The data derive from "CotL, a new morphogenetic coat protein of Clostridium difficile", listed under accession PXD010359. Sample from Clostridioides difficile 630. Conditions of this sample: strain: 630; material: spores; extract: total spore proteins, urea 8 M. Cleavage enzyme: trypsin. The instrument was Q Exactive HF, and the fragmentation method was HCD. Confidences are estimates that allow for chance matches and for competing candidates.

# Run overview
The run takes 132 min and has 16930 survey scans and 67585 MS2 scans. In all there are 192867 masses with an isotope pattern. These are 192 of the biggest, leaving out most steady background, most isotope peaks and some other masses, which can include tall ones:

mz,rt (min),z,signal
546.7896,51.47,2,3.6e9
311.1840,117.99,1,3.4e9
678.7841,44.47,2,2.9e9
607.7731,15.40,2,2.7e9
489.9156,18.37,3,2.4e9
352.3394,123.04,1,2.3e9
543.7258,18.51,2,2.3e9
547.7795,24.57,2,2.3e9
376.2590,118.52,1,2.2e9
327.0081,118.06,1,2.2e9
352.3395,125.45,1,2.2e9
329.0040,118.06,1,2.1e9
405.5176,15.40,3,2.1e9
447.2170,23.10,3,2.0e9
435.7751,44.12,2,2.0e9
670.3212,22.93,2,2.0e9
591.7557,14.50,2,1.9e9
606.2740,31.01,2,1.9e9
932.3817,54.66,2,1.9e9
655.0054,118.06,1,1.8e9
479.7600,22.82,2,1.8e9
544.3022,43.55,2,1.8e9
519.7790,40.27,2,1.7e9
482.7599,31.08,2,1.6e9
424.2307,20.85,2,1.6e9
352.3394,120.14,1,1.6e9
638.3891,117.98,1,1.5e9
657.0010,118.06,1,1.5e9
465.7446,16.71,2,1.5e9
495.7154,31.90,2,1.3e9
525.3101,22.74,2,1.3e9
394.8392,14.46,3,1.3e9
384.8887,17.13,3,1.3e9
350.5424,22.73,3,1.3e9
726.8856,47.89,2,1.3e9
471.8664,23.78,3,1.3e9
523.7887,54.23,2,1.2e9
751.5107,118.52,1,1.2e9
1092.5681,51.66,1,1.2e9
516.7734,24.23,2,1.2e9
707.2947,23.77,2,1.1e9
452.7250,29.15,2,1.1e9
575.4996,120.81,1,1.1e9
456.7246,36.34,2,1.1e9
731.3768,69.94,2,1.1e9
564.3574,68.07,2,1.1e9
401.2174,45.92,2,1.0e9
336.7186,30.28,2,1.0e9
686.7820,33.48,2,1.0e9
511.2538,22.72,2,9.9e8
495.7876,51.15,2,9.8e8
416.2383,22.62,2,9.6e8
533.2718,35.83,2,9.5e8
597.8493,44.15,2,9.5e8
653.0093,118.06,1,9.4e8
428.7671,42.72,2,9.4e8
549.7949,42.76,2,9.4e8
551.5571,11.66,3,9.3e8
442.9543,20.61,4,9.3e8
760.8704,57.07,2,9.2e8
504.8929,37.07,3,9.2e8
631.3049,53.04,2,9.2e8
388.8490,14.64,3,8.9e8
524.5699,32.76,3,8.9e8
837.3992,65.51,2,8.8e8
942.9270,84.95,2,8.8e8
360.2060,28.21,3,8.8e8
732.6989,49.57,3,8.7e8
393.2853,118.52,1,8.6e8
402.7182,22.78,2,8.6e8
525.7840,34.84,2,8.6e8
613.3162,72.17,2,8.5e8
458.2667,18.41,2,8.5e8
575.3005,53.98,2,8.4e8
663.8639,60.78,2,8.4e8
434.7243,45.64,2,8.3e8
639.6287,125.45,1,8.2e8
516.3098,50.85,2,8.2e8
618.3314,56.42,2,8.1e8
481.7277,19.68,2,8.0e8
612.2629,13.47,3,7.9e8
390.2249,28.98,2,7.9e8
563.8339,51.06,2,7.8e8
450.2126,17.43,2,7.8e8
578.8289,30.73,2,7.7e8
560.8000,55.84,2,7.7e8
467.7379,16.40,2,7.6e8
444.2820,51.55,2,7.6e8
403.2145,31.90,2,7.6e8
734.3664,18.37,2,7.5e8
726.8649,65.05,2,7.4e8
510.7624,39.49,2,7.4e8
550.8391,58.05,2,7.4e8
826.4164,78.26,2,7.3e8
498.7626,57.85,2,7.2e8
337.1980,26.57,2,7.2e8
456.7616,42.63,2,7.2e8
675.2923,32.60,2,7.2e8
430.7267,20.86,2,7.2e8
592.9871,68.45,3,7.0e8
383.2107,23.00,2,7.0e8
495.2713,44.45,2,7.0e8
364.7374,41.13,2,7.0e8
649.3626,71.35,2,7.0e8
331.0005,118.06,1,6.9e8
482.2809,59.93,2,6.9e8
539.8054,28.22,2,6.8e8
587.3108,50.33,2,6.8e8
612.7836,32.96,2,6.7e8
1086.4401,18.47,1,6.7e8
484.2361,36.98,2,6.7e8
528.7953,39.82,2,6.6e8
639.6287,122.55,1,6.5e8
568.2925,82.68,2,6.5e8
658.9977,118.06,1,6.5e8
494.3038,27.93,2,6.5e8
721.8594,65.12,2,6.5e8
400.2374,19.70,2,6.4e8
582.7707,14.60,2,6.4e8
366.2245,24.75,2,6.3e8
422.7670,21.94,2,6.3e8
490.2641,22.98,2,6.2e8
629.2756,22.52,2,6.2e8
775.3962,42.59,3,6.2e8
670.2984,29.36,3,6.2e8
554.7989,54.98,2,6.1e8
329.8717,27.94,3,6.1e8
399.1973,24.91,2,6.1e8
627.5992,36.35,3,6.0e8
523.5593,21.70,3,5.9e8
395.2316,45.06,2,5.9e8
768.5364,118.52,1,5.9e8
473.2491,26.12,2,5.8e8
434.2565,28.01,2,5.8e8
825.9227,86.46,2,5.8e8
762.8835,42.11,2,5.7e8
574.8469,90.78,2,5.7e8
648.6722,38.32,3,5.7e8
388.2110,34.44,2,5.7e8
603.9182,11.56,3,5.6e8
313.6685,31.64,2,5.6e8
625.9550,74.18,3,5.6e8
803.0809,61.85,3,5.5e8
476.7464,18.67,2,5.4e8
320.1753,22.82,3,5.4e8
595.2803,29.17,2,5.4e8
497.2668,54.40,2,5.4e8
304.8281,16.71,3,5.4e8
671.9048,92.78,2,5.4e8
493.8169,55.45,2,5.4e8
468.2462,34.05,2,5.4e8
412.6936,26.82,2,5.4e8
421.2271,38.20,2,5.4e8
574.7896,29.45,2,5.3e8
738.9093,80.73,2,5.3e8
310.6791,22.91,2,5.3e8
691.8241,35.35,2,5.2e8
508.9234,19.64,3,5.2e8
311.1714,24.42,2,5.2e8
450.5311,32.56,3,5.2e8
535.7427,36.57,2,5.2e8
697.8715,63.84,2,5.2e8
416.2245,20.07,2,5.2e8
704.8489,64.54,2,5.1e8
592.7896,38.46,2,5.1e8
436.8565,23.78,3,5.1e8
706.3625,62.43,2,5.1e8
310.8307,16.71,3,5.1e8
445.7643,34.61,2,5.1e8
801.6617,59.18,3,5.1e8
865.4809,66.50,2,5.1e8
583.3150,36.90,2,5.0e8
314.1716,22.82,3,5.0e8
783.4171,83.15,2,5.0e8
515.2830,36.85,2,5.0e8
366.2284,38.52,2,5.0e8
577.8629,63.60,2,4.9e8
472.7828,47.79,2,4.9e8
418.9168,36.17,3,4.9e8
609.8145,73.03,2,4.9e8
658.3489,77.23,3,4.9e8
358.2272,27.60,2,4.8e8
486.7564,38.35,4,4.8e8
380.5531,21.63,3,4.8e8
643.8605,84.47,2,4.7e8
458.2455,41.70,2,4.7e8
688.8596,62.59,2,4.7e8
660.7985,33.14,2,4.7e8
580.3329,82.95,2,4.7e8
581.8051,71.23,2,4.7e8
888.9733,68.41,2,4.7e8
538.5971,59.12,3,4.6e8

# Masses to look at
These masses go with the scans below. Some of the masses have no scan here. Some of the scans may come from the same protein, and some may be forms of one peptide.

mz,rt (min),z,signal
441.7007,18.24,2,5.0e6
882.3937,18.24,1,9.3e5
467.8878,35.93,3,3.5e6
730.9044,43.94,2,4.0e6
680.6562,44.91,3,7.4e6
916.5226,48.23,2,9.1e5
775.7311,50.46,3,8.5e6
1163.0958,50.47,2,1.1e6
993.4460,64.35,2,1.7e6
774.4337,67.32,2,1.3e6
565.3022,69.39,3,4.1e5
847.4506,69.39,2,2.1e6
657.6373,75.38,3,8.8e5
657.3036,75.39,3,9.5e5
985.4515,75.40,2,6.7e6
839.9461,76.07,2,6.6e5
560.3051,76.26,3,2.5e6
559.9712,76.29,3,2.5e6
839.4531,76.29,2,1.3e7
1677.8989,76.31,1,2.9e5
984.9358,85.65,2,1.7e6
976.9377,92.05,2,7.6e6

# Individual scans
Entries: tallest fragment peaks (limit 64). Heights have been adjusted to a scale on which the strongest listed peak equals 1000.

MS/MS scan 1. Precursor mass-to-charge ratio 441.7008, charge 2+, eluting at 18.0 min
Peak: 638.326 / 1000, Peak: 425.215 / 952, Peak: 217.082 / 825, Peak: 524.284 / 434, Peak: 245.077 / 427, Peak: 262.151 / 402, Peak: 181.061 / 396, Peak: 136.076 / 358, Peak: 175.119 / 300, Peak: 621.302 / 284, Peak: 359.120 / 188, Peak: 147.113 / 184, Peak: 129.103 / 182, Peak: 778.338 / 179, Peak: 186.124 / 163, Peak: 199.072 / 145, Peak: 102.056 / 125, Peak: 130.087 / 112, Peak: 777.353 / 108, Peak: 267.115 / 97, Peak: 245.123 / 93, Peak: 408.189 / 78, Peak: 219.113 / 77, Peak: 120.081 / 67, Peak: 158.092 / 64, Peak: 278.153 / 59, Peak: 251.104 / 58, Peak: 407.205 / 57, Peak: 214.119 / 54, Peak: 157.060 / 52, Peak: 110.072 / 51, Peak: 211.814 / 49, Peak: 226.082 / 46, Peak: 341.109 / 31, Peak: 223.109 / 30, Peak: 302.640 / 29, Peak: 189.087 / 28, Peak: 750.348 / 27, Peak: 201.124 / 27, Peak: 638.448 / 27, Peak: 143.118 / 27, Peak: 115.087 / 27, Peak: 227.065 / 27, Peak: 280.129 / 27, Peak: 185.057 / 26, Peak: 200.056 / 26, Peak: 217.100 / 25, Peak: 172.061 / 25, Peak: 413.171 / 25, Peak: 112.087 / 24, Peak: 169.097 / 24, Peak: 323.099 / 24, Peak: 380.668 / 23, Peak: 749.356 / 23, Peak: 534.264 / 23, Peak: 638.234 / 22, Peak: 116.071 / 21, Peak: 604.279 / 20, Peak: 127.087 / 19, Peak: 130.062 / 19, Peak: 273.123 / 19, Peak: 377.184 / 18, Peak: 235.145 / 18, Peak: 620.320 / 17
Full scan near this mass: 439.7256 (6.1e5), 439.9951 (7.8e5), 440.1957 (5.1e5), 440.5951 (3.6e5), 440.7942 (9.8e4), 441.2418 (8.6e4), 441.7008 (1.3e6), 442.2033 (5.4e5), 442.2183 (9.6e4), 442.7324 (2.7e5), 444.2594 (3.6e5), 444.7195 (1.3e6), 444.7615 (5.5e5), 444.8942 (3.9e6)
Candidates:
- DENVYSR	secure, 99%
From: Oxidoreductase, NAD/FAD binding subunit (CD630_01760, Q18CR6)
Interpreted peaks: {"immonium E": 102.06, "immonium R-17": 112.09, "immonium Y": 136.08, "y1-17": 158.09, "y1": 175.12, "NV-28 internal": 186.12, "NV internal": 214.12, "a2": 217.08, "YS-28 internal": 223.11, "b2-18": 227.07, "b2": 245.08, "y2-17": 245.12, "YS internal": 251.10, "y2": 262.15, "b3-18": 341.11, "b3": 359.12, "NVY internal": 377.18, "y3-18": 407.21, "y3-17": 408.19, "y3": 425.22, "y4": 524.28, "y5-18": 620.32, "y5-17": 621.30, "y5": 638.33, "y6-18": 749.36, "y6-17": 750.35}

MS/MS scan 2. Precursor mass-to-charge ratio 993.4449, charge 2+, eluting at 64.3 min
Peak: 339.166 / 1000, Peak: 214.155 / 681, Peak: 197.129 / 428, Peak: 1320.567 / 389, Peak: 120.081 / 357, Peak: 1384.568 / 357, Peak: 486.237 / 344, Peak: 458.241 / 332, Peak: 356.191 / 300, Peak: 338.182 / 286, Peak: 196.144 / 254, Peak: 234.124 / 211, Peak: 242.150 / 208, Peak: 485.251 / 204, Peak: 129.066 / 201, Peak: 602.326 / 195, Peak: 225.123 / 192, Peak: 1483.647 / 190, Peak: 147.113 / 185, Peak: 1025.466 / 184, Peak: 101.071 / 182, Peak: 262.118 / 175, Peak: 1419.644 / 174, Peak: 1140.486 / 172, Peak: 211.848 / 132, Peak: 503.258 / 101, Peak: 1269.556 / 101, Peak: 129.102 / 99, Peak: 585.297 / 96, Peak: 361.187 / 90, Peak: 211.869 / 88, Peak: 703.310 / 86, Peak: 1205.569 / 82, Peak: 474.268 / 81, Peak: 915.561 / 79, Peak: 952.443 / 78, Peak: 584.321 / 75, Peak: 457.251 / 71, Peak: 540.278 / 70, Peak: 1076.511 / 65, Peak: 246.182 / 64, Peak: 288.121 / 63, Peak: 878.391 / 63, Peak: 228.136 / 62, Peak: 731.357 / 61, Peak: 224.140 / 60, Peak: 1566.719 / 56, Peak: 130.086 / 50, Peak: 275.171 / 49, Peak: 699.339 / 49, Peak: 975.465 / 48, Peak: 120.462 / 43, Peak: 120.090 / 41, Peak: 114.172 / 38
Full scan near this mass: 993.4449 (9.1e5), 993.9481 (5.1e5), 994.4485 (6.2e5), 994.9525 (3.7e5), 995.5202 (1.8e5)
Candidates:
- QINFVDEDFM[Oxidation]EQNNVK	secure, 99%
From: Oxidoreductase, NAD/FAD binding subunit (CD630_01760, Q18CR6)
Interpreted peaks: {"a1": 101.07, "immonium F": 120.08, "y1-18": 129.10, "y1-17": 130.09, "y1": 147.11, "a2": 214.16, "b2-18": 224.14, "b2-17": 225.12, "IN internal": 228.14, "NF-28 internal": 234.12, "b2": 242.15, "y2": 246.18, "NF internal": 262.12, "b3-18": 338.18, "b3-17": 339.17, "b3": 356.19, "NFV internal": 361.19, "y4": 474.27, "b4-18": 485.25, "b4-17": 486.24, "b4": 503.26, "b5-18": 584.32, "b5-17": 585.30, "b5": 602.33, "b6-18": 699.34, "y6": 731.36, "y7": 878.39, "y8": 1025.47, "y9": 1140.49, "y10": 1269.56, "y11-64": 1320.57, "b11": 1384.57, "y12": 1483.65}

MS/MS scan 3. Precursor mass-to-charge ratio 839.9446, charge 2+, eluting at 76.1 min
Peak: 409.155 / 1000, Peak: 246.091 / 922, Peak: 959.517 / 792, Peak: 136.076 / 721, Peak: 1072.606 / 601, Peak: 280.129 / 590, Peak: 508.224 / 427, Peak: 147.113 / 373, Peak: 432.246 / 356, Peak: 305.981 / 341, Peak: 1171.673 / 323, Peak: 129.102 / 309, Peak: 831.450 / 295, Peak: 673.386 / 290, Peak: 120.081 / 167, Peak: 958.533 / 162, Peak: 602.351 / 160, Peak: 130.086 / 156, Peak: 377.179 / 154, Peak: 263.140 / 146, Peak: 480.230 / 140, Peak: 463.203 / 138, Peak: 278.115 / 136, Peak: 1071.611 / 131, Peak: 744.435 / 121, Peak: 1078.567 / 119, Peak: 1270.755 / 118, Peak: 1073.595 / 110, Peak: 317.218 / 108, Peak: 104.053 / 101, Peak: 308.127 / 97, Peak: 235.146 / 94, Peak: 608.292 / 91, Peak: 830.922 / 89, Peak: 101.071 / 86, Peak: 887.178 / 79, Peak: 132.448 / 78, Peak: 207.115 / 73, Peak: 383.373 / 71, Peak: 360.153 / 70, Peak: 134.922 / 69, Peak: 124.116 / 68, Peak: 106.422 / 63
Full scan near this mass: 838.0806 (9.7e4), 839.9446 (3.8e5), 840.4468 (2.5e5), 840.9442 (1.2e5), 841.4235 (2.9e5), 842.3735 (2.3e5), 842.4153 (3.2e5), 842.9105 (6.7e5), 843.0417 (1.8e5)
Candidates:
- MNYVVLGASAAGIN[Deamidated]AVK	secure, 98%
From: Oxidoreductase, NAD/FAD binding subunit (CD630_01760, Q18CR6)
Interpreted peaks: {"immonium M": 104.05, "y1-18": 129.10, "y1-17": 130.09, "immonium Y": 136.08, "y1": 147.11, "YV-28 internal": 235.15, "b2": 246.09, "YV internal": 263.14, "NY internal": 278.12, "y3": 317.22, "NYV internal": 377.18, "b3": 409.16, "y4": 432.25, "a4": 480.23, "b4": 508.22, "y6": 602.35, "y7": 673.39, "y8": 744.44, "y9": 831.45, "y11": 959.52, "y12": 1072.61, "y13": 1171.67, "y14": 1270.76}

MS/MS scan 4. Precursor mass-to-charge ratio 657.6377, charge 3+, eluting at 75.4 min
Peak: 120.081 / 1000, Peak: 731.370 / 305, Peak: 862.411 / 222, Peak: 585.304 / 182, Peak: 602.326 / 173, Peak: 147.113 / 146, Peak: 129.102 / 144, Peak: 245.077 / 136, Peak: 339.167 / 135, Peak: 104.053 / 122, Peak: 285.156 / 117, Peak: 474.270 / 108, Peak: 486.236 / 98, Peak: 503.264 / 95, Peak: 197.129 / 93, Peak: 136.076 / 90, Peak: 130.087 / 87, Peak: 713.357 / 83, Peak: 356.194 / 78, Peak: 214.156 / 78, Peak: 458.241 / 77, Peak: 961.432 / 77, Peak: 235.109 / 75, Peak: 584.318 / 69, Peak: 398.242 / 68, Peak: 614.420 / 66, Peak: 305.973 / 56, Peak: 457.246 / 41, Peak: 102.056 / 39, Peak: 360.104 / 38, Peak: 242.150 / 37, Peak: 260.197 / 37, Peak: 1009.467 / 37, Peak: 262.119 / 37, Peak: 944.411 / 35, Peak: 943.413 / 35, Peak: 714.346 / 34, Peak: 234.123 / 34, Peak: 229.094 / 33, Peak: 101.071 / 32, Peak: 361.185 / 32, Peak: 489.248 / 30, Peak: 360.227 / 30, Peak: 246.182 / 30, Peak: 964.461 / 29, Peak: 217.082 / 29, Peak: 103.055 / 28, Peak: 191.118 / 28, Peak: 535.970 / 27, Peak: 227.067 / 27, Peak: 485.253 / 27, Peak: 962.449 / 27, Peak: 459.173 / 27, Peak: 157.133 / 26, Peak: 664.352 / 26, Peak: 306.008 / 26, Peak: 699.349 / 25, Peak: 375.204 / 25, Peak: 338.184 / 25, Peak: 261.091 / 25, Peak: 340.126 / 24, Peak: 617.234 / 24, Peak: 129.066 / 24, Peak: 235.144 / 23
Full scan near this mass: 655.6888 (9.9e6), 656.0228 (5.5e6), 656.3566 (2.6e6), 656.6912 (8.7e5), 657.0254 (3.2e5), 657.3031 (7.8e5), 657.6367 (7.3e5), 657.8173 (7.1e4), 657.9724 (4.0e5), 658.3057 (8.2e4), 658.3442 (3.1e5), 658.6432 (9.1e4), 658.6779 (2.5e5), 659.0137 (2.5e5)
Candidates:
- QINFVDEDFMEQNNVK as its M+1 isotope	secure, 99%
From: Oxidoreductase, NAD/FAD binding subunit (CD630_01760, Q18CR6)
Interpreted peaks: {"a1": 101.07, "immonium E": 102.06, "immonium M": 104.05, "immonium F": 120.08, "y1-18": 129.10, "y1-17": 130.09, "y1": 147.11, "a2": 214.16, "DE-28 internal": 217.08, "DE-18 internal": 227.07, "NN internal": 229.09, "NF-28 internal": 234.12, "b2": 242.15, "DE internal": 245.08, "y2": 246.18, "ME internal": 261.09, "NF internal": 262.12, "b3-18": 338.18, "b3-17": 339.17, "b3": 356.19, "DED internal": 360.10, "y3": 360.23, "NFV internal": 361.19, "INF internal": 375.20, "y4-17": 457.25, "VDED internal": 459.17, "y4": 474.27, "b4-18": 485.25, "b4-17": 486.24, "b4": 503.26, "b5-18": 584.32, "b5-17": 585.30, "b5": 602.33, "b6-18": 699.35, "y6-18": 713.36, "y6-17": 714.35, "y6": 731.37, "y7": 862.41, "b8-18": 943.41, "b8-17": 944.41, "b8": 961.43}

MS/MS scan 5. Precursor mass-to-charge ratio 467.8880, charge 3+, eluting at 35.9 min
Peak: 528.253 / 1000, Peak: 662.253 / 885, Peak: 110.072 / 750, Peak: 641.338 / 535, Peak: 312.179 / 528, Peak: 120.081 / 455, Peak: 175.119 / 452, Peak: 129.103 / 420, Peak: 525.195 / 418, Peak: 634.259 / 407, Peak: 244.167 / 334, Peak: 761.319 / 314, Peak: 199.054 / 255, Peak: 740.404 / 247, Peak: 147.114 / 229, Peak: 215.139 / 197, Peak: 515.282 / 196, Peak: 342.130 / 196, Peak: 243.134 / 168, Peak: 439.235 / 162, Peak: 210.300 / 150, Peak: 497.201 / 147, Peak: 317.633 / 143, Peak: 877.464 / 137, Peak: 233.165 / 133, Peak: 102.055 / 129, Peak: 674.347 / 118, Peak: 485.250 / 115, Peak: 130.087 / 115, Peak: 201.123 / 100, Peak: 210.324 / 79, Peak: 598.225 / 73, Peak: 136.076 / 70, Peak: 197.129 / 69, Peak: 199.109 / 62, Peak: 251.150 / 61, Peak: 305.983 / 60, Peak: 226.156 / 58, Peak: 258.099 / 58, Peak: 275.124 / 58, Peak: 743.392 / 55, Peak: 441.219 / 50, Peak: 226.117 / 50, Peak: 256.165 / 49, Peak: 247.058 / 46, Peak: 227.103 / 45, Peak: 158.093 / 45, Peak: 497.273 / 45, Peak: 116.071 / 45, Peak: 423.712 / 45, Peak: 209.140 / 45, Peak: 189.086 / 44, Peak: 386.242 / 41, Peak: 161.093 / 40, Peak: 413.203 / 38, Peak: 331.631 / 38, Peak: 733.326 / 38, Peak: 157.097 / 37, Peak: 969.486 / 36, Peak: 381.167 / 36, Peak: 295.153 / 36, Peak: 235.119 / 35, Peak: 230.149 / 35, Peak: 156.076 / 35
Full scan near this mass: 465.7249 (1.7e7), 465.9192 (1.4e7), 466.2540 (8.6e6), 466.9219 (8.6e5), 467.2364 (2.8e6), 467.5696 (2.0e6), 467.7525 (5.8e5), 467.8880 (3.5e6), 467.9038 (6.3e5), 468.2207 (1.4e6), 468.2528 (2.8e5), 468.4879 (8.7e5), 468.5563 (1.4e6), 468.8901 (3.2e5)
Candidates:
- C[Pyro-carbamidomethyl]MLHHVISEHR	favoured, 70%
From: Oxidoreductase, NAD/FAD binding subunit (CD630_01760, Q18CR6), if the peptide is right
Interpreted peaks: {"immonium E": 102.06, "immonium H": 110.07, "y1-17": 158.09, "y1": 175.12, "IS internal": 201.12, "a2": 247.06, "LH internal": 251.15, "HH internal": 275.12, "y2-17": 295.15, "y2": 312.18, "b5(2+)": 331.63, "b6(2+)": 381.17, "y7(2+)": 439.24, "y3": 441.22, "a4": 497.20, "b4": 525.20, "y4": 528.25, "a5": 634.26, "y5": 641.34, "b5": 662.25, "a6": 733.33, "y6": 740.40, "b6": 761.32, "y7": 877.46}

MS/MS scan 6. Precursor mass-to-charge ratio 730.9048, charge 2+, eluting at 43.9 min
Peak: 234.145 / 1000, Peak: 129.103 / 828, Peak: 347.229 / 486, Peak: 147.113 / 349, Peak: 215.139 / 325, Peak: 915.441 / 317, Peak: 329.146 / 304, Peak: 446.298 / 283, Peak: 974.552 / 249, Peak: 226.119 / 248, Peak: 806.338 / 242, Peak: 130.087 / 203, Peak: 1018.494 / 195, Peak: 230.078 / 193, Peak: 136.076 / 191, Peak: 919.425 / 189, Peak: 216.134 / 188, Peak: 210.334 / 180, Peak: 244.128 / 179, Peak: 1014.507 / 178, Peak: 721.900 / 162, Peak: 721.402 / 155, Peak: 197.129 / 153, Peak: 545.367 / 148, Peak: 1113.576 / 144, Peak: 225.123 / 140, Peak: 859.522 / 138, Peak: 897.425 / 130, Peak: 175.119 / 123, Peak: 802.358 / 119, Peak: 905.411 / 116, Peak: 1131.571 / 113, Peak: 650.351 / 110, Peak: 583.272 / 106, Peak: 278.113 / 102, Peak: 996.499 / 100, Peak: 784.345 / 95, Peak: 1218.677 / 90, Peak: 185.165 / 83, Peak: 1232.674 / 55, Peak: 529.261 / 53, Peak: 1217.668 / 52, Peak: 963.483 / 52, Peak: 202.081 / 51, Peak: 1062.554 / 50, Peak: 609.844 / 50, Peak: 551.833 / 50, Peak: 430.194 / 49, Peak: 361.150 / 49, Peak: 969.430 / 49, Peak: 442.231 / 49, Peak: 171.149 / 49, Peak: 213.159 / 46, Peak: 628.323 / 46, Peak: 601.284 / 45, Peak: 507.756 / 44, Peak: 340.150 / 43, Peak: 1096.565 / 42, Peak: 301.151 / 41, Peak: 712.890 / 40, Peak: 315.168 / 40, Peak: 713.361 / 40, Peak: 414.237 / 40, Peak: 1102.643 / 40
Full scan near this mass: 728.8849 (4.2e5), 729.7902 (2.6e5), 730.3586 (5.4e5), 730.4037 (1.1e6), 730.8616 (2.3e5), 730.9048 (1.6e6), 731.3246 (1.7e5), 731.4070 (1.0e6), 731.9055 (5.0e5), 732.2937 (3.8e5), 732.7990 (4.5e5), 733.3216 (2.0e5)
Candidates:
- ELDKDSNIVVISK as its M+1 isotope	secure, 99%
From: Oxidoreductase, NAD/FAD binding subunit (CD630_01760, Q18CR6)
Interpreted peaks: {"y1-18": 129.10, "y1-17": 130.09, "y1": 147.11, "IV-28 internal": 185.17, "SN internal": 202.08, "IV internal": 213.16, "a2": 215.14, "y2-18": 216.13, "b2-18": 225.12, "y2": 234.15, "DK internal": 244.13, "SNI internal": 315.17, "b3-18": 340.15, "y3": 347.23, "SNIV internal": 414.24, "DSNI internal": 430.19, "y4": 446.30, "b9(2+)": 507.76, "y5": 545.37, "y10(2+)": 551.83, "b5-18": 583.27, "b5": 601.28, "parent-18(2+)": 721.40, "parent-17(2+)": 721.90, "b7-18": 784.35, "b7": 802.36, "y8": 859.52, "b8-18": 897.43, "b8": 915.44, "y9": 974.55, "b9-18": 996.50, "b9": 1014.51, "b10-17": 1096.57, "y10": 1102.64, "b10": 1113.58, "y11": 1217.67, "y11 iso1": 1218.68}

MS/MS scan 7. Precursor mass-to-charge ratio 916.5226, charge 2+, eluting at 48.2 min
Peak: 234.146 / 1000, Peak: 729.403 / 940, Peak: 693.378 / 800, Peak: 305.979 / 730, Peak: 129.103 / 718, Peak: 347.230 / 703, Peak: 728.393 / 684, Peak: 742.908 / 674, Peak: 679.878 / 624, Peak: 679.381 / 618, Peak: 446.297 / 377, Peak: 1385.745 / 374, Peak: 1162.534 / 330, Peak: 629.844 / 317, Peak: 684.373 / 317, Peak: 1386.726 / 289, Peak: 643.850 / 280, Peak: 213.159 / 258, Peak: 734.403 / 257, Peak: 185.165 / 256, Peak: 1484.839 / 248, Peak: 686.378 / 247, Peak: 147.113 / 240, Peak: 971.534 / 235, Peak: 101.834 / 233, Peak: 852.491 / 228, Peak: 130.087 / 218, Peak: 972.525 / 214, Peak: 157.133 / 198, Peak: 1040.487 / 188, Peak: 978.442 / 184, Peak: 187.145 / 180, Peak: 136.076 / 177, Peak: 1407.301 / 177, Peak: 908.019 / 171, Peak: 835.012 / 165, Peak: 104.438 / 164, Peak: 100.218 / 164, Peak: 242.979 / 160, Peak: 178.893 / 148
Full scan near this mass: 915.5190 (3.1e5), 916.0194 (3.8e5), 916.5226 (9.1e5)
Candidates:
- TLRELDKDSN[Deamidated]IVVISK as its M+1 isotope	favoured, 70%
- TLRELDKDSNIVVISK as its M+2 isotope	outside chance, 20%
Deamidation and a 13C precursor both add about 1 Da.
From: Oxidoreductase, NAD/FAD binding subunit (CD630_01760, Q18CR6)
Interpreted peaks (first sequence): {"y1-18": 129.10, "y1-17": 130.09, "y1": 147.11, "IV-28 internal": 185.17, "a2": 187.15, "IV internal": 213.16, "y2": 234.15, "y3": 347.23, "y4": 446.30, "b12-18(2+)": 684.37, "b12(2+)": 693.38, "b6": 728.39, "b13(2+)": 742.91, "b8": 971.53, "b12": 1385.75}

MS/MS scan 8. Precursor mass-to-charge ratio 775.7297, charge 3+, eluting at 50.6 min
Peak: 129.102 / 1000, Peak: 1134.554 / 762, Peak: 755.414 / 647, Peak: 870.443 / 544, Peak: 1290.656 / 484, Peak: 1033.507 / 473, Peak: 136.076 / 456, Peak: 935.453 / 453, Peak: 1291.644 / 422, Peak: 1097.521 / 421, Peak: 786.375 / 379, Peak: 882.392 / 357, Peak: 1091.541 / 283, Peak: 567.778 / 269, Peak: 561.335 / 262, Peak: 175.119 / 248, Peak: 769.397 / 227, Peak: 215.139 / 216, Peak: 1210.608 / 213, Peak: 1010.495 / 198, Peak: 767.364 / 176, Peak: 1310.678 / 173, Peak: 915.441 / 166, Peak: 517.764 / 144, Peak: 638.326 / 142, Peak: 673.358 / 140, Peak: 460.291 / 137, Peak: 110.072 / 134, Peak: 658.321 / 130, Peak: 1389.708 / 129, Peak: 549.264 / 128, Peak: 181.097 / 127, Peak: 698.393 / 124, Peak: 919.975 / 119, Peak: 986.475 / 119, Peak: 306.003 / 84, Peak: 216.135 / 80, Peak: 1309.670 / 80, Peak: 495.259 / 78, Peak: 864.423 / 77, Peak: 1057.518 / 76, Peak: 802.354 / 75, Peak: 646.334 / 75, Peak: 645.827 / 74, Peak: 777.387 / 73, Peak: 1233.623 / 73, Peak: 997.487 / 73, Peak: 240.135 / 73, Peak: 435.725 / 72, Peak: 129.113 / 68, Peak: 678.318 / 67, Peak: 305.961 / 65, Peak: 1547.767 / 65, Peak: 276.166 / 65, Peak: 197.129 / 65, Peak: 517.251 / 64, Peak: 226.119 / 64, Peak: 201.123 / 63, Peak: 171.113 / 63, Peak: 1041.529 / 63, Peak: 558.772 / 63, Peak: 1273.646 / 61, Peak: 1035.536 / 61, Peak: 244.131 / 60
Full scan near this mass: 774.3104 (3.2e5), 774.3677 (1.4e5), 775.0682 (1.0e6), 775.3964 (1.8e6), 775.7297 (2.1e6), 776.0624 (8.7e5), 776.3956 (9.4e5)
Candidates:
- ELDKDSNIVVISKDENVYSR as its M+2 isotope	secure, 98%
From: Oxidoreductase, NAD/FAD binding subunit (CD630_01760, Q18CR6)
Interpreted peaks: {"immonium R": 129.11, "immonium Y": 136.08, "y1": 175.12, "a2": 215.14, "y9(2+)": 549.26, "y5": 638.33, "y11-18(2+)": 646.33, "y6": 767.36, "parent-17(3+)": 769.40, "b7": 802.35, "y7": 882.39, "b8": 915.44, "b9-17": 997.49, "y8": 1010.50, "y9": 1097.52, "y10": 1210.61, "y11-18": 1291.64, "y11": 1309.67, "y11 iso1": 1310.68}

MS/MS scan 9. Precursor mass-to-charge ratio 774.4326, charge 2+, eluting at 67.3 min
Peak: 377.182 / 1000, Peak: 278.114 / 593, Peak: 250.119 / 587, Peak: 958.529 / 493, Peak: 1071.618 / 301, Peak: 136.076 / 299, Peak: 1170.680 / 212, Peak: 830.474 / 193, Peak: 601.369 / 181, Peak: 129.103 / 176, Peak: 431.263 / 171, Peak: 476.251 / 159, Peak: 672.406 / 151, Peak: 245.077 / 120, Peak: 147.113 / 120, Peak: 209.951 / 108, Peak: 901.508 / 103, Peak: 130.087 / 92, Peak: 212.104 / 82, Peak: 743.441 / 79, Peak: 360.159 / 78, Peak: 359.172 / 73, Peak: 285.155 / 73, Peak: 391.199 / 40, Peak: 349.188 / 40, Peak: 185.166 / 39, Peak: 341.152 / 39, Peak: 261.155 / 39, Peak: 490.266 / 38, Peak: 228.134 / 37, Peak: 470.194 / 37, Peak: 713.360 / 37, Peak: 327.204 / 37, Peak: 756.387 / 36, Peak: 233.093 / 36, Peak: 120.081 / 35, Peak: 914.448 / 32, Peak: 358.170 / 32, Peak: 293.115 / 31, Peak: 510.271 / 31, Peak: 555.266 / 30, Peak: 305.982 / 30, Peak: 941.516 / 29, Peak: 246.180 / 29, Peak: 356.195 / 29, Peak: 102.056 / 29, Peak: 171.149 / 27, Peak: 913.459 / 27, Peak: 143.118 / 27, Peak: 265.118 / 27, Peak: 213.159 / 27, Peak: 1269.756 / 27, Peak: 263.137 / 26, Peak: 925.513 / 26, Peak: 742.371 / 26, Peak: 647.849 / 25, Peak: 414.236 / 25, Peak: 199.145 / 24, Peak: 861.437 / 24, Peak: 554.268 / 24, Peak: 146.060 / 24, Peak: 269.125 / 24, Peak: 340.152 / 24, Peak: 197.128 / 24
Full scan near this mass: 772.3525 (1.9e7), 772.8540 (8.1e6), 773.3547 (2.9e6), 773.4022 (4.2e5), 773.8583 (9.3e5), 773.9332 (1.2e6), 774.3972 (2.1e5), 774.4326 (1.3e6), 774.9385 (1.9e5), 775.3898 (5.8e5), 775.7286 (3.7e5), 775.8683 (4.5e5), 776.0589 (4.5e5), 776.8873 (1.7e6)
Candidates:
- NYVVLGASAAGINAVK as its M+1 isotope	secure, 99%
From: Oxidoreductase, NAD/FAD binding subunit (CD630_01760, Q18CR6)
Interpreted peaks: {"y1-18": 129.10, "y1-17": 130.09, "immonium Y": 136.08, "y1": 147.11, "VV-28 internal": 171.15, "VL-28 internal": 185.17, "VV internal": 199.15, "VL internal": 213.16, "IN internal": 228.13, "y2": 246.18, "a2": 250.12, "YV internal": 263.14, "b2": 278.11, "GIN internal": 285.16, "a3": 349.19, "AGIN internal": 356.20, "b3-18": 359.17, "b3-17": 360.16, "b3": 377.18, "y4-17": 414.24, "y4": 431.26, "b4": 476.25, "y6": 601.37, "y7": 672.41, "y8": 743.44, "y9": 830.47, "y10": 901.51, "y11-17": 941.52, "y11": 958.53, "y12": 1071.62, "y13": 1170.68, "y14": 1269.76}

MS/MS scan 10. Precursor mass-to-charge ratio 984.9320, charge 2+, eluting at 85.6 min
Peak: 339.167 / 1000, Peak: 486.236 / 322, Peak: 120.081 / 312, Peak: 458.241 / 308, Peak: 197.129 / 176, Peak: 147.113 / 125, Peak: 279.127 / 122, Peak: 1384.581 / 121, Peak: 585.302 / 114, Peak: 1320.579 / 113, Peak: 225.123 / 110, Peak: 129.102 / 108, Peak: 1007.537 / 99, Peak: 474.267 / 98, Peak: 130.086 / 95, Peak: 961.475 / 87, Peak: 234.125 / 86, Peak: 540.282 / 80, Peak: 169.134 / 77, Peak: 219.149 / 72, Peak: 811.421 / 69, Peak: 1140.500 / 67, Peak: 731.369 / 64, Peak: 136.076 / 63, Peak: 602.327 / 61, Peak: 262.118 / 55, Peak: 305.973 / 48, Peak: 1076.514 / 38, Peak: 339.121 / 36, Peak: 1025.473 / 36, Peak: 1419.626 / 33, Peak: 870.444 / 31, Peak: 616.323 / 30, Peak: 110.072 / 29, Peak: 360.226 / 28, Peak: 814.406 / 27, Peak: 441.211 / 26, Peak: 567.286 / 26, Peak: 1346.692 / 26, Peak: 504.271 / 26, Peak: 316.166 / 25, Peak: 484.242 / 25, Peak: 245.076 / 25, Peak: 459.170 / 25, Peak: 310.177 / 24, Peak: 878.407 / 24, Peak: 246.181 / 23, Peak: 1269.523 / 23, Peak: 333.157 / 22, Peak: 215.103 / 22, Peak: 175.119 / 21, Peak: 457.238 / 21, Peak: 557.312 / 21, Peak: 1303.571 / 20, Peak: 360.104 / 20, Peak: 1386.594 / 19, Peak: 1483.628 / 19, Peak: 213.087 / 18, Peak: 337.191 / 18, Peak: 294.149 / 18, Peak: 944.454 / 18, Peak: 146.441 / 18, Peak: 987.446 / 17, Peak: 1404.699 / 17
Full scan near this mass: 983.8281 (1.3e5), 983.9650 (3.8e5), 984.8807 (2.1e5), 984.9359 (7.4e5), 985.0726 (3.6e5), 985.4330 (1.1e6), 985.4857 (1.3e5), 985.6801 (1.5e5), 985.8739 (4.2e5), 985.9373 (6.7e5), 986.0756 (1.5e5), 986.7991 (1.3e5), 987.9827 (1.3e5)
Compared with scan 2, this peptide measures about 17.03 Da lighter. Recurring here: that scan's y1, y2, y4, y6, y7, y8, y9 and y12. Moved by the same mass: scan 2's b2 to 225.12, b3 to 339.17, b4 to 486.24, b5 to 585.30.
Candidates:
- [Gln->pyro-Glu]-QINFVDEDFM[Oxidation]EQNNVK	secure, 99%
From: Oxidoreductase, NAD/FAD binding subunit (CD630_01760, Q18CR6)
Interpreted peaks: {"immonium F": 120.08, "y1-18": 129.10, "y1-17": 130.09, "y1": 147.11, "a2": 197.13, "VD internal": 215.10, "b2": 225.12, "NF-28 internal": 234.13, "DE internal": 245.08, "y2": 246.18, "NF internal": 262.12, "b3": 339.17, "DED internal": 360.10, "y3": 360.23, "y4-17": 457.24, "a4": 458.24, "VDED internal": 459.17, "y4": 474.27, "b4": 486.24, "a5": 557.31, "b5": 585.30, "y5": 602.33, "y6": 731.37, "y7-64": 814.41, "y7": 878.41, "y8-64": 961.48, "y8": 1025.47, "y9": 1140.50, "y11-64": 1320.58, "y11": 1384.58, "y12": 1483.63}

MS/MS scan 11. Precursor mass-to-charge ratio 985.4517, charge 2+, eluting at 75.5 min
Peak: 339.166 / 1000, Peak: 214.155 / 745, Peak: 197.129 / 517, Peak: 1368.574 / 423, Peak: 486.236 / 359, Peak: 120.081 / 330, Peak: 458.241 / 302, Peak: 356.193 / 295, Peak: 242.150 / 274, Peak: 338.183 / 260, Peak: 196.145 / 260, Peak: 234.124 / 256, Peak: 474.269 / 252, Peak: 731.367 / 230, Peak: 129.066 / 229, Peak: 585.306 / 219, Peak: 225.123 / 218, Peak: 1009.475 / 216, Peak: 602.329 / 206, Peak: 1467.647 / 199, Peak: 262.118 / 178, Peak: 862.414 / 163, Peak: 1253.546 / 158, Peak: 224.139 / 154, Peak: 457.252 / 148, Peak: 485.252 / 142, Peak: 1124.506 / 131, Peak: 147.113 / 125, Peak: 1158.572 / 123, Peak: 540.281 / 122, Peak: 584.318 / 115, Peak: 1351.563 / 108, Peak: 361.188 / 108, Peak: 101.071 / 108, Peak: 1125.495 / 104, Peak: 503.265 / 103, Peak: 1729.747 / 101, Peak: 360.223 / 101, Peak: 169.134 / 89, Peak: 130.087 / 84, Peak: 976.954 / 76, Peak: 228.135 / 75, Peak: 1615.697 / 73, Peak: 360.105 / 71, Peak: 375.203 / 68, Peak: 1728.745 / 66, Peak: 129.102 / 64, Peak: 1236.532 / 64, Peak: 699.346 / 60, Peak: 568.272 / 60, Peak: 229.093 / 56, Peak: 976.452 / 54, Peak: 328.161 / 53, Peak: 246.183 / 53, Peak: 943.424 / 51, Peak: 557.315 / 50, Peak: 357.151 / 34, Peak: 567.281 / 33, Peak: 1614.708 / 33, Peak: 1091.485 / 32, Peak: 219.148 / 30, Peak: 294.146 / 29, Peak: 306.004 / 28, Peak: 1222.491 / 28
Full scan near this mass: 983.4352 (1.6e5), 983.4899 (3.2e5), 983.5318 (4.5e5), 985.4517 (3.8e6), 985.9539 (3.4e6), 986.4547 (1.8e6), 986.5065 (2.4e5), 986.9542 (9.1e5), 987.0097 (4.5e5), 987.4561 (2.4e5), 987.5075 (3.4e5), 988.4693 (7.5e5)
Against scan 2, the neutral mass is about 15.99 Da lighter. Recurring here: scan 2's b2, b3, b4, b5, y1, y2, y4 and y6. Shifted by that mass: that scan's b11 to 1368.57, y7 to 862.41, y8 to 1009.48, y9 to 1124.51, y10 to 1253.55.
Candidates:
- QINFVDEDFMEQNNVK	secure, 99%
From: Oxidoreductase, NAD/FAD binding subunit (CD630_01760, Q18CR6)
Interpreted peaks: {"a1": 101.07, "immonium F": 120.08, "y1-18": 129.10, "y1-17": 130.09, "y1": 147.11, "a2": 214.16, "b2-18": 224.14, "b2-17": 225.12, "IN internal": 228.14, "NN internal": 229.09, "NF-28 internal": 234.12, "b2": 242.15, "y2": 246.18, "NF internal": 262.12, "NNV internal": 328.16, "b3-18": 338.18, "b3-17": 339.17, "b3": 356.19, "QNN internal": 357.15, "DED internal": 360.11, "y3": 360.22, "NFV internal": 361.19, "INF internal": 375.20, "y4": 474.27, "b4-18": 485.25, "b4-17": 486.24, "b4": 503.27, "b5-18": 584.32, "b5-17": 585.31, "b5": 602.33, "b6-18": 699.35, "y6": 731.37, "y7": 862.41, "b8-18": 943.42, "parent-18(2+)": 976.45, "parent-17(2+)": 976.95, "y8": 1009.48, "b9-17": 1091.49, "y9": 1124.51, "b10-17": 1222.49, "y10-17": 1236.53, "y10": 1253.55, "b11-17": 1351.56, "b11": 1368.57, "y12": 1467.65, "y13": 1614.71, "y14": 1728.75, "y14 iso1": 1729.75}

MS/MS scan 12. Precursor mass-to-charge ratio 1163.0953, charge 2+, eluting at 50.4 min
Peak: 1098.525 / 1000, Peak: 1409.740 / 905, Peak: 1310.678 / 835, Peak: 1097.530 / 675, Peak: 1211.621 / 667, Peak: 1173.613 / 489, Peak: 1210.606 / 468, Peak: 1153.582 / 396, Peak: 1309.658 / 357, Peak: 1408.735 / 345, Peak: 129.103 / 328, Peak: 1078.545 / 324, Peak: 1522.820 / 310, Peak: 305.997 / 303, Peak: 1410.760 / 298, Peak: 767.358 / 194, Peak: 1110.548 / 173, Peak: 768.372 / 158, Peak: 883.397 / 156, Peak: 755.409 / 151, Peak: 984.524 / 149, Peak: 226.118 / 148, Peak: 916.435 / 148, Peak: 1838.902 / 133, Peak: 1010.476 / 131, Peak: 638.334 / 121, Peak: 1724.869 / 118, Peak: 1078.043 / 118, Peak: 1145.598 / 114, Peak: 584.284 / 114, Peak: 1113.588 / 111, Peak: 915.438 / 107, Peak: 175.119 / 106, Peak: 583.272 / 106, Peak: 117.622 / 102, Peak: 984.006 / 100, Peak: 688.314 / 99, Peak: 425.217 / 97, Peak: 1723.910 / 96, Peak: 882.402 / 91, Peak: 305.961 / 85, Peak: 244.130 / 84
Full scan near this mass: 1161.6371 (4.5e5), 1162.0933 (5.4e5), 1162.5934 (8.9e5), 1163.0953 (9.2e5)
Candidates:
- ELDKDSNIVVISKDENVYSR as its M+2 isotope	favoured, 65%
- ELDKDSN[Deamidated]IVVISKDENVYSR as its M+1 isotope	outside chance, 35%
Deamidation and a 13C precursor both add about 1 Da.
From: Oxidoreductase, NAD/FAD binding subunit (CD630_01760, Q18CR6)
Interpreted peaks (first sequence): {"y1": 175.12, "y3": 425.22, "b5-18": 583.27, "y5": 638.33, "b6": 688.31, "y6": 767.36, "y7": 882.40, "b8": 915.44, "b8 iso1": 916.44, "y8": 1010.48, "y9": 1097.53, "y9 iso1": 1098.53, "b10": 1113.59, "parent-17(2+)": 1153.58, "y10": 1210.61, "y11": 1309.66, "y12": 1408.74, "y12 iso1": 1409.74}

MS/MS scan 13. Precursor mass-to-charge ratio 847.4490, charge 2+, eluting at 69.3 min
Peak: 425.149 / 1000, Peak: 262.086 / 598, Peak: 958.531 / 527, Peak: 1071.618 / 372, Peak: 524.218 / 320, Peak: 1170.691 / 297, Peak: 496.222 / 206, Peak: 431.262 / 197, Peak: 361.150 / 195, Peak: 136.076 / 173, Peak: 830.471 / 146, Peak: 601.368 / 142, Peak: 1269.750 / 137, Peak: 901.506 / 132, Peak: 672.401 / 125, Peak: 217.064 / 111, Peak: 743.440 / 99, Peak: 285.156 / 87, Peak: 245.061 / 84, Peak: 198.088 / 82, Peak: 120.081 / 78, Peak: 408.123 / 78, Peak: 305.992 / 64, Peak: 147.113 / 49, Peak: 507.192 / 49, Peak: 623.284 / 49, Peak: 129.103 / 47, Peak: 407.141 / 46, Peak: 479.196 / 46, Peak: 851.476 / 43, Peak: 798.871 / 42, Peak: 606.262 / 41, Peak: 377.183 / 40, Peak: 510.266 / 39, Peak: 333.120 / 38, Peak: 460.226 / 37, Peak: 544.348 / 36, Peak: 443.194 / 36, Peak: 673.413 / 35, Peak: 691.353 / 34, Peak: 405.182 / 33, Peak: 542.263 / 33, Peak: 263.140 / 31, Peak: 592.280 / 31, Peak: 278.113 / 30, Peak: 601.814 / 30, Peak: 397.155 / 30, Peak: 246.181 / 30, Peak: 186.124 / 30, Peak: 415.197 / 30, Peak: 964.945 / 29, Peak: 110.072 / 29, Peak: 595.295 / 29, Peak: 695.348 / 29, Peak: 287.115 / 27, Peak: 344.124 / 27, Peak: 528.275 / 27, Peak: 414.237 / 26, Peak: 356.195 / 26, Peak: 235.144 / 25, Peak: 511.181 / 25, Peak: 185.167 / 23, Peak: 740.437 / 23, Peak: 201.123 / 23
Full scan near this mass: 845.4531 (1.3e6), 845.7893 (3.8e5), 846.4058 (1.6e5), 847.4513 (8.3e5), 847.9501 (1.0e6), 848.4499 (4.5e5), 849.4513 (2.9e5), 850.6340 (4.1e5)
Candidates:
- M[Oxidation]NYVVLGASAAGINAVK	secure, 99%
From: Oxidoreductase, NAD/FAD binding subunit (CD630_01760, Q18CR6)
Interpreted peaks: {"y1-18": 129.10, "immonium Y": 136.08, "y1": 147.11, "b2-64": 198.09, "YV-28 internal": 235.14, "b2-17": 245.06, "y2": 246.18, "b2": 262.09, "YV internal": 263.14, "NY internal": 278.11, "GIN internal": 285.16, "AGIN internal": 356.20, "b3-64": 361.15, "NYV internal": 377.18, "a3": 397.16, "b3-18": 407.14, "b3-17": 408.12, "y4-17": 414.24, "b3": 425.15, "y4": 431.26, "a4": 496.22, "b4-17": 507.19, "b4": 524.22, "y5": 544.35, "a5": 595.30, "y6": 601.37, "b5-17": 606.26, "b5": 623.28, "y7": 672.40, "y8": 743.44, "y9": 830.47, "y10": 901.51, "y11": 958.53, "y12": 1071.62, "y13": 1170.69, "y14": 1269.75}

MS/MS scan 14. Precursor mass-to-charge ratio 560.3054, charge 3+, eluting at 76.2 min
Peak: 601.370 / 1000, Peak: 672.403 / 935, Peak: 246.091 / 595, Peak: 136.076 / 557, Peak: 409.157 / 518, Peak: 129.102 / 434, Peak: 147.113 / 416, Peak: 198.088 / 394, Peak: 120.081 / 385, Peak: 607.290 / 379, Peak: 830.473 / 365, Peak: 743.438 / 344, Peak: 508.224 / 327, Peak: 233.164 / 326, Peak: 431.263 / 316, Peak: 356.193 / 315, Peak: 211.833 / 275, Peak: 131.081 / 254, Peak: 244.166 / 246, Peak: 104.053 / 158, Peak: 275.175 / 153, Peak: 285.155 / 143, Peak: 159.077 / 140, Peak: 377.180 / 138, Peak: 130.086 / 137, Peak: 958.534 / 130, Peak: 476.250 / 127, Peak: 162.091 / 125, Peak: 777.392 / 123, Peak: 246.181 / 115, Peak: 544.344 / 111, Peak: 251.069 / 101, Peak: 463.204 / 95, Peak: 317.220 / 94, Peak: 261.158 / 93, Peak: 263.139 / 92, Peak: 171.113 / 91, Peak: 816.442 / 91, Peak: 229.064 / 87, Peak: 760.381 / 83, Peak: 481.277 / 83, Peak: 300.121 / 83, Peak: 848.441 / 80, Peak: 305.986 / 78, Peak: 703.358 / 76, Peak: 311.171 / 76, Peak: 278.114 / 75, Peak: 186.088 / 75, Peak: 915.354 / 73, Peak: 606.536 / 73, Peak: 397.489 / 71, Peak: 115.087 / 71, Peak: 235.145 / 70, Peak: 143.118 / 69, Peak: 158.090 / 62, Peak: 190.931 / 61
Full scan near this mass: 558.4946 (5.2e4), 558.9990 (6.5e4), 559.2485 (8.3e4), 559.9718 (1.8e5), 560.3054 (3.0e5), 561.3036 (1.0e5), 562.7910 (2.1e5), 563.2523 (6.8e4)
Candidates:
- MNYVVLGASAAGINAVK as its M+1 isotope	secure, 99%
From: Oxidoreductase, NAD/FAD binding subunit (CD630_01760, Q18CR6)
Interpreted peaks: {"immonium M": 104.05, "y1-18": 129.10, "y1-17": 130.09, "AS-28 internal": 131.08, "immonium Y": 136.08, "LG-28 internal": 143.12, "y1": 147.11, "NA-28 internal": 158.09, "AS internal": 159.08, "LG internal": 171.11, "NA internal": 186.09, "b2-17": 229.06, "YV-28 internal": 235.15, "b2": 246.09, "y2": 246.18, "YV internal": 263.14, "NY internal": 278.11, "GIN internal": 285.16, "y3": 317.22, "AGIN internal": 356.19, "NYV internal": 377.18, "b3": 409.16, "y4": 431.26, "NYVV internal": 476.25, "b4": 508.22, "y5": 544.34, "y6": 601.37, "b5": 607.29, "y7": 672.40, "b6-17": 703.36, "y8": 743.44, "b7-17": 760.38, "b7": 777.39, "y9": 830.47, "b8": 848.44, "y11": 958.53}

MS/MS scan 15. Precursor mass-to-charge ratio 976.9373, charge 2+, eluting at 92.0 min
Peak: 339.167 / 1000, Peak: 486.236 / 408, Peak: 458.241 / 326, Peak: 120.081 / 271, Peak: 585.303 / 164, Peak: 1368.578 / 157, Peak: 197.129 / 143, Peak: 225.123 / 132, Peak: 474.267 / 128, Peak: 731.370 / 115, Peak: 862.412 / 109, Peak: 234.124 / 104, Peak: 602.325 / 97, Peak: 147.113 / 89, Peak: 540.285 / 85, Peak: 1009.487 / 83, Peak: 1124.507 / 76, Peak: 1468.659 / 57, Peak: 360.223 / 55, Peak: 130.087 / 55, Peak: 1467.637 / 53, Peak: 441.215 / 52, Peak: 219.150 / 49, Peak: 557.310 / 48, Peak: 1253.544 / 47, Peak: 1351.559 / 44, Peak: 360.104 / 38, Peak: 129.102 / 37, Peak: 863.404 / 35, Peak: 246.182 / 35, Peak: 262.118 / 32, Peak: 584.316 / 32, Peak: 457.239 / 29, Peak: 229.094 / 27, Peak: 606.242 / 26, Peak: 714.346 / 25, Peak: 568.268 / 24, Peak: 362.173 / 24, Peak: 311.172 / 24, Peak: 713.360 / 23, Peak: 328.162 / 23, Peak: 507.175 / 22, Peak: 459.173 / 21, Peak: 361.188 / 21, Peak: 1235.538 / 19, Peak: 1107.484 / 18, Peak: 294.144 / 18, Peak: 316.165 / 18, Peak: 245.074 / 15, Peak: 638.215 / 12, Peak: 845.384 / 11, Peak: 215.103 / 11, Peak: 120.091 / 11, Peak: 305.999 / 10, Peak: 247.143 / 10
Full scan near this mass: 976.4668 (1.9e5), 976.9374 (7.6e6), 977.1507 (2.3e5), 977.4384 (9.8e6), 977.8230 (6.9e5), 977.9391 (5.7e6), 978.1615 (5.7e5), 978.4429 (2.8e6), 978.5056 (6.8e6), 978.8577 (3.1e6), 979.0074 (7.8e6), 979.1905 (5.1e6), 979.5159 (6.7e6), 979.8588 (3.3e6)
Relative to scan 10, the neutral mass is about 15.99 Da lighter. Shared peaks include scan 10's b4, b5, y1, y2, y3, y4, y5 and y6. Shifted by that mass: that scan's y7 to 862.41, y8 to 1009.49, y9 to 1124.51, y11 to 1368.58, y12 to 1467.64.
Candidates:
- [Gln->pyro-Glu]-QINFVDEDFMEQNNVK	secure, 99%
From: Oxidoreductase, NAD/FAD binding subunit (CD630_01760, Q18CR6)
Interpreted peaks: {"immonium F": 120.08, "y1-18": 129.10, "y1-17": 130.09, "y1": 147.11, "a2": 197.13, "VD internal": 215.10, "FV-28 internal": 219.15, "b2": 225.12, "NN internal": 229.09, "NF-28 internal": 234.12, "y2": 246.18, "FV internal": 247.14, "NF internal": 262.12, "a3": 311.17, "NNV internal": 328.16, "b3": 339.17, "DED internal": 360.10, "y3": 360.22, "NFV internal": 361.19, "FVD internal": 362.17, "y4-17": 457.24, "a4": 458.24, "VDED internal": 459.17, "y4": 474.27, "b4": 486.24, "DEDF internal": 507.18, "a5": 557.31, "b5": 585.30, "y5": 602.33, "y6-18": 713.36, "y6-17": 714.35, "y6": 731.37, "y7-17": 845.38, "y7": 862.41, "y8": 1009.49, "y9-17": 1107.48, "y9": 1124.51, "y10-18": 1235.54, "y10": 1253.54, "b11": 1351.56, "y11": 1368.58, "y12": 1467.64}

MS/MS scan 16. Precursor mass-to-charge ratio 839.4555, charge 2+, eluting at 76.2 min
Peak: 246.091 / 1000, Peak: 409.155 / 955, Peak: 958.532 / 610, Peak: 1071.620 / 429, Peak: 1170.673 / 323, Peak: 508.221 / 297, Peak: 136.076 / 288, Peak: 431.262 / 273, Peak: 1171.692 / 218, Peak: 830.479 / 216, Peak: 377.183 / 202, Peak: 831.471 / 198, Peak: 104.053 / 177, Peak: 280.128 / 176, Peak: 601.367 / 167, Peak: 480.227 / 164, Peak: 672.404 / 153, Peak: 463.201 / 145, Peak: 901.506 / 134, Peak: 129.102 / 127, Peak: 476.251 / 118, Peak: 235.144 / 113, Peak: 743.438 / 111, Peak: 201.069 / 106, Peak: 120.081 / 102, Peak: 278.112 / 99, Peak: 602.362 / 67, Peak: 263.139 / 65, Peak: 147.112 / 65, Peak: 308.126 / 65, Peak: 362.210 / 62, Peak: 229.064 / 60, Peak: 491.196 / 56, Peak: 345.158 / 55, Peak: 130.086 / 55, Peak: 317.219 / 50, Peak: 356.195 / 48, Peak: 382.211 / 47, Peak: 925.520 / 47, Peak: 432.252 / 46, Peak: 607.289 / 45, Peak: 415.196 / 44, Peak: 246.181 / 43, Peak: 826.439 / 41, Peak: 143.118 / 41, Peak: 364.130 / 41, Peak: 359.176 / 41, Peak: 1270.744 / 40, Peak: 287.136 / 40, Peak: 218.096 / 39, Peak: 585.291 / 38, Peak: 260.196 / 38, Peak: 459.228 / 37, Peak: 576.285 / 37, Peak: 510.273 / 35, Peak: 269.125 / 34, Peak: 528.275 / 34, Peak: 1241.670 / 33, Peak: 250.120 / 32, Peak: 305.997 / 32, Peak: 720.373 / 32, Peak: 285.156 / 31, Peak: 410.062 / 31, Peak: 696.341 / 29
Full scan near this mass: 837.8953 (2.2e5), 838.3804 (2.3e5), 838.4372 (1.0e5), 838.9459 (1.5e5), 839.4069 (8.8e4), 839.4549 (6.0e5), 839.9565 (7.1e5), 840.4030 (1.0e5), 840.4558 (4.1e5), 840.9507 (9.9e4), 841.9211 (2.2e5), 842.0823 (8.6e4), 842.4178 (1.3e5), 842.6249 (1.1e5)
Compared with scan 3, this peptide measures about 0.98 Da lighter. Shared peaks include that scan's b2, b3, b4, y1 and y3. Shifted by that mass: that scan's y4 to 431.26, y6 to 601.37, y7 to 672.40, y9 to 830.48, y11 to 958.53.
Candidates:
- MNYVVLGASAAGINAVK	secure, 99%
From: Oxidoreductase, NAD/FAD binding subunit (CD630_01760, Q18CR6)
Interpreted peaks: {"immonium M": 104.05, "y1-18": 129.10, "y1-17": 130.09, "immonium Y": 136.08, "y1": 147.11, "a2": 218.10, "b2-17": 229.06, "YV-28 internal": 235.14, "b2": 246.09, "y2": 246.18, "NY-28 internal": 250.12, "YV internal": 263.14, "NY internal": 278.11, "GIN internal": 285.16, "GASA internal": 287.14, "y3": 317.22, "AGIN internal": 356.20, "YVV internal": 362.21, "NYV internal": 377.18, "b3": 409.16, "y4": 431.26, "NYVV internal": 476.25, "a4": 480.23, "b4-17": 491.20, "b4": 508.22, "y6": 601.37, "b5": 607.29, "y7": 672.40, "b6": 720.37, "y8": 743.44, "y9": 830.48, "y10": 901.51, "y11": 958.53, "y12": 1071.62, "y13": 1170.67}

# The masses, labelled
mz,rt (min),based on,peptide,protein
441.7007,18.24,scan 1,DENVYSR,"Oxidoreductase, NAD/FAD binding subunit (Q18CR6)"
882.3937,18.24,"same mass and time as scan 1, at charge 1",DENVYSR,"Oxidoreductase, NAD/FAD binding subunit (Q18CR6)"
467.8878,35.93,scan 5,C[Pyro-carbamidomethyl]MLHHVISEHR (uncertain),"Oxidoreductase, NAD/FAD binding subunit (Q18CR6), if the peptide is right"
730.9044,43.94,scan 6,ELDKDSNIVVISK as its M+1 isotope,"Oxidoreductase, NAD/FAD binding subunit (Q18CR6)"
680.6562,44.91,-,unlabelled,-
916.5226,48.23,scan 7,TLRELDKDSN[Deamidated]IVVISK as its M+1 isotope (uncertain),"Oxidoreductase, NAD/FAD binding subunit (Q18CR6)"
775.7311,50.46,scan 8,ELDKDSNIVVISKDENVYSR as its M+2 isotope,"Oxidoreductase, NAD/FAD binding subunit (Q18CR6)"
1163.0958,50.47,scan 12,ELDKDSNIVVISKDENVYSR as its M+2 isotope (uncertain),"Oxidoreductase, NAD/FAD binding subunit (Q18CR6)"
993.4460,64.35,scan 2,QINFVDEDFM[Oxidation]EQNNVK,"Oxidoreductase, NAD/FAD binding subunit (Q18CR6)"
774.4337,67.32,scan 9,NYVVLGASAAGINAVK as its M+1 isotope,"Oxidoreductase, NAD/FAD binding subunit (Q18CR6)"
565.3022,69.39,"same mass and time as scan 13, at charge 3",M[Oxidation]NYVVLGASAAGINAVK,"Oxidoreductase, NAD/FAD binding subunit (Q18CR6)"
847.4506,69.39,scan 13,M[Oxidation]NYVVLGASAAGINAVK,"Oxidoreductase, NAD/FAD binding subunit (Q18CR6)"
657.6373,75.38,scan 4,QINFVDEDFMEQNNVK as its M+1 isotope,"Oxidoreductase, NAD/FAD binding subunit (Q18CR6)"
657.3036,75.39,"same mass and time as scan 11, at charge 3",QINFVDEDFMEQNNVK,"Oxidoreductase, NAD/FAD binding subunit (Q18CR6)"
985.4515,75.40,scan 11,QINFVDEDFMEQNNVK,"Oxidoreductase, NAD/FAD binding subunit (Q18CR6)"
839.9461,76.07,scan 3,MNYVVLGASAAGIN[Deamidated]AVK,"Oxidoreductase, NAD/FAD binding subunit (Q18CR6)"
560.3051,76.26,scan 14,MNYVVLGASAAGINAVK as its M+1 isotope,"Oxidoreductase, NAD/FAD binding subunit (Q18CR6)"
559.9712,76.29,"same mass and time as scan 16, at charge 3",MNYVVLGASAAGINAVK,"Oxidoreductase, NAD/FAD binding subunit (Q18CR6)"
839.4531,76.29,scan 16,MNYVVLGASAAGINAVK,"Oxidoreductase, NAD/FAD binding subunit (Q18CR6)"
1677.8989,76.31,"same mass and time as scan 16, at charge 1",MNYVVLGASAAGINAVK,"Oxidoreductase, NAD/FAD binding subunit (Q18CR6)"
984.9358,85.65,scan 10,[Gln->pyro-Glu]-QINFVDEDFM[Oxidation]EQNNVK,"Oxidoreductase, NAD/FAD binding subunit (Q18CR6)"
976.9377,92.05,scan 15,[Gln->pyro-Glu]-QINFVDEDFMEQNNVK,"Oxidoreductase, NAD/FAD binding subunit (Q18CR6)"

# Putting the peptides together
- Scans 1, 2, 3, 4, 6, 7, 8, 9, 10, 11, 12, 13, 14, 15 and 16: 7 peptides of Oxidoreductase, NAD/FAD binding subunit (CD630_01760, Q18CR6). These scans cover residues 1-40 and 55-70 of its 408 residues. Scan 5 may belong here too.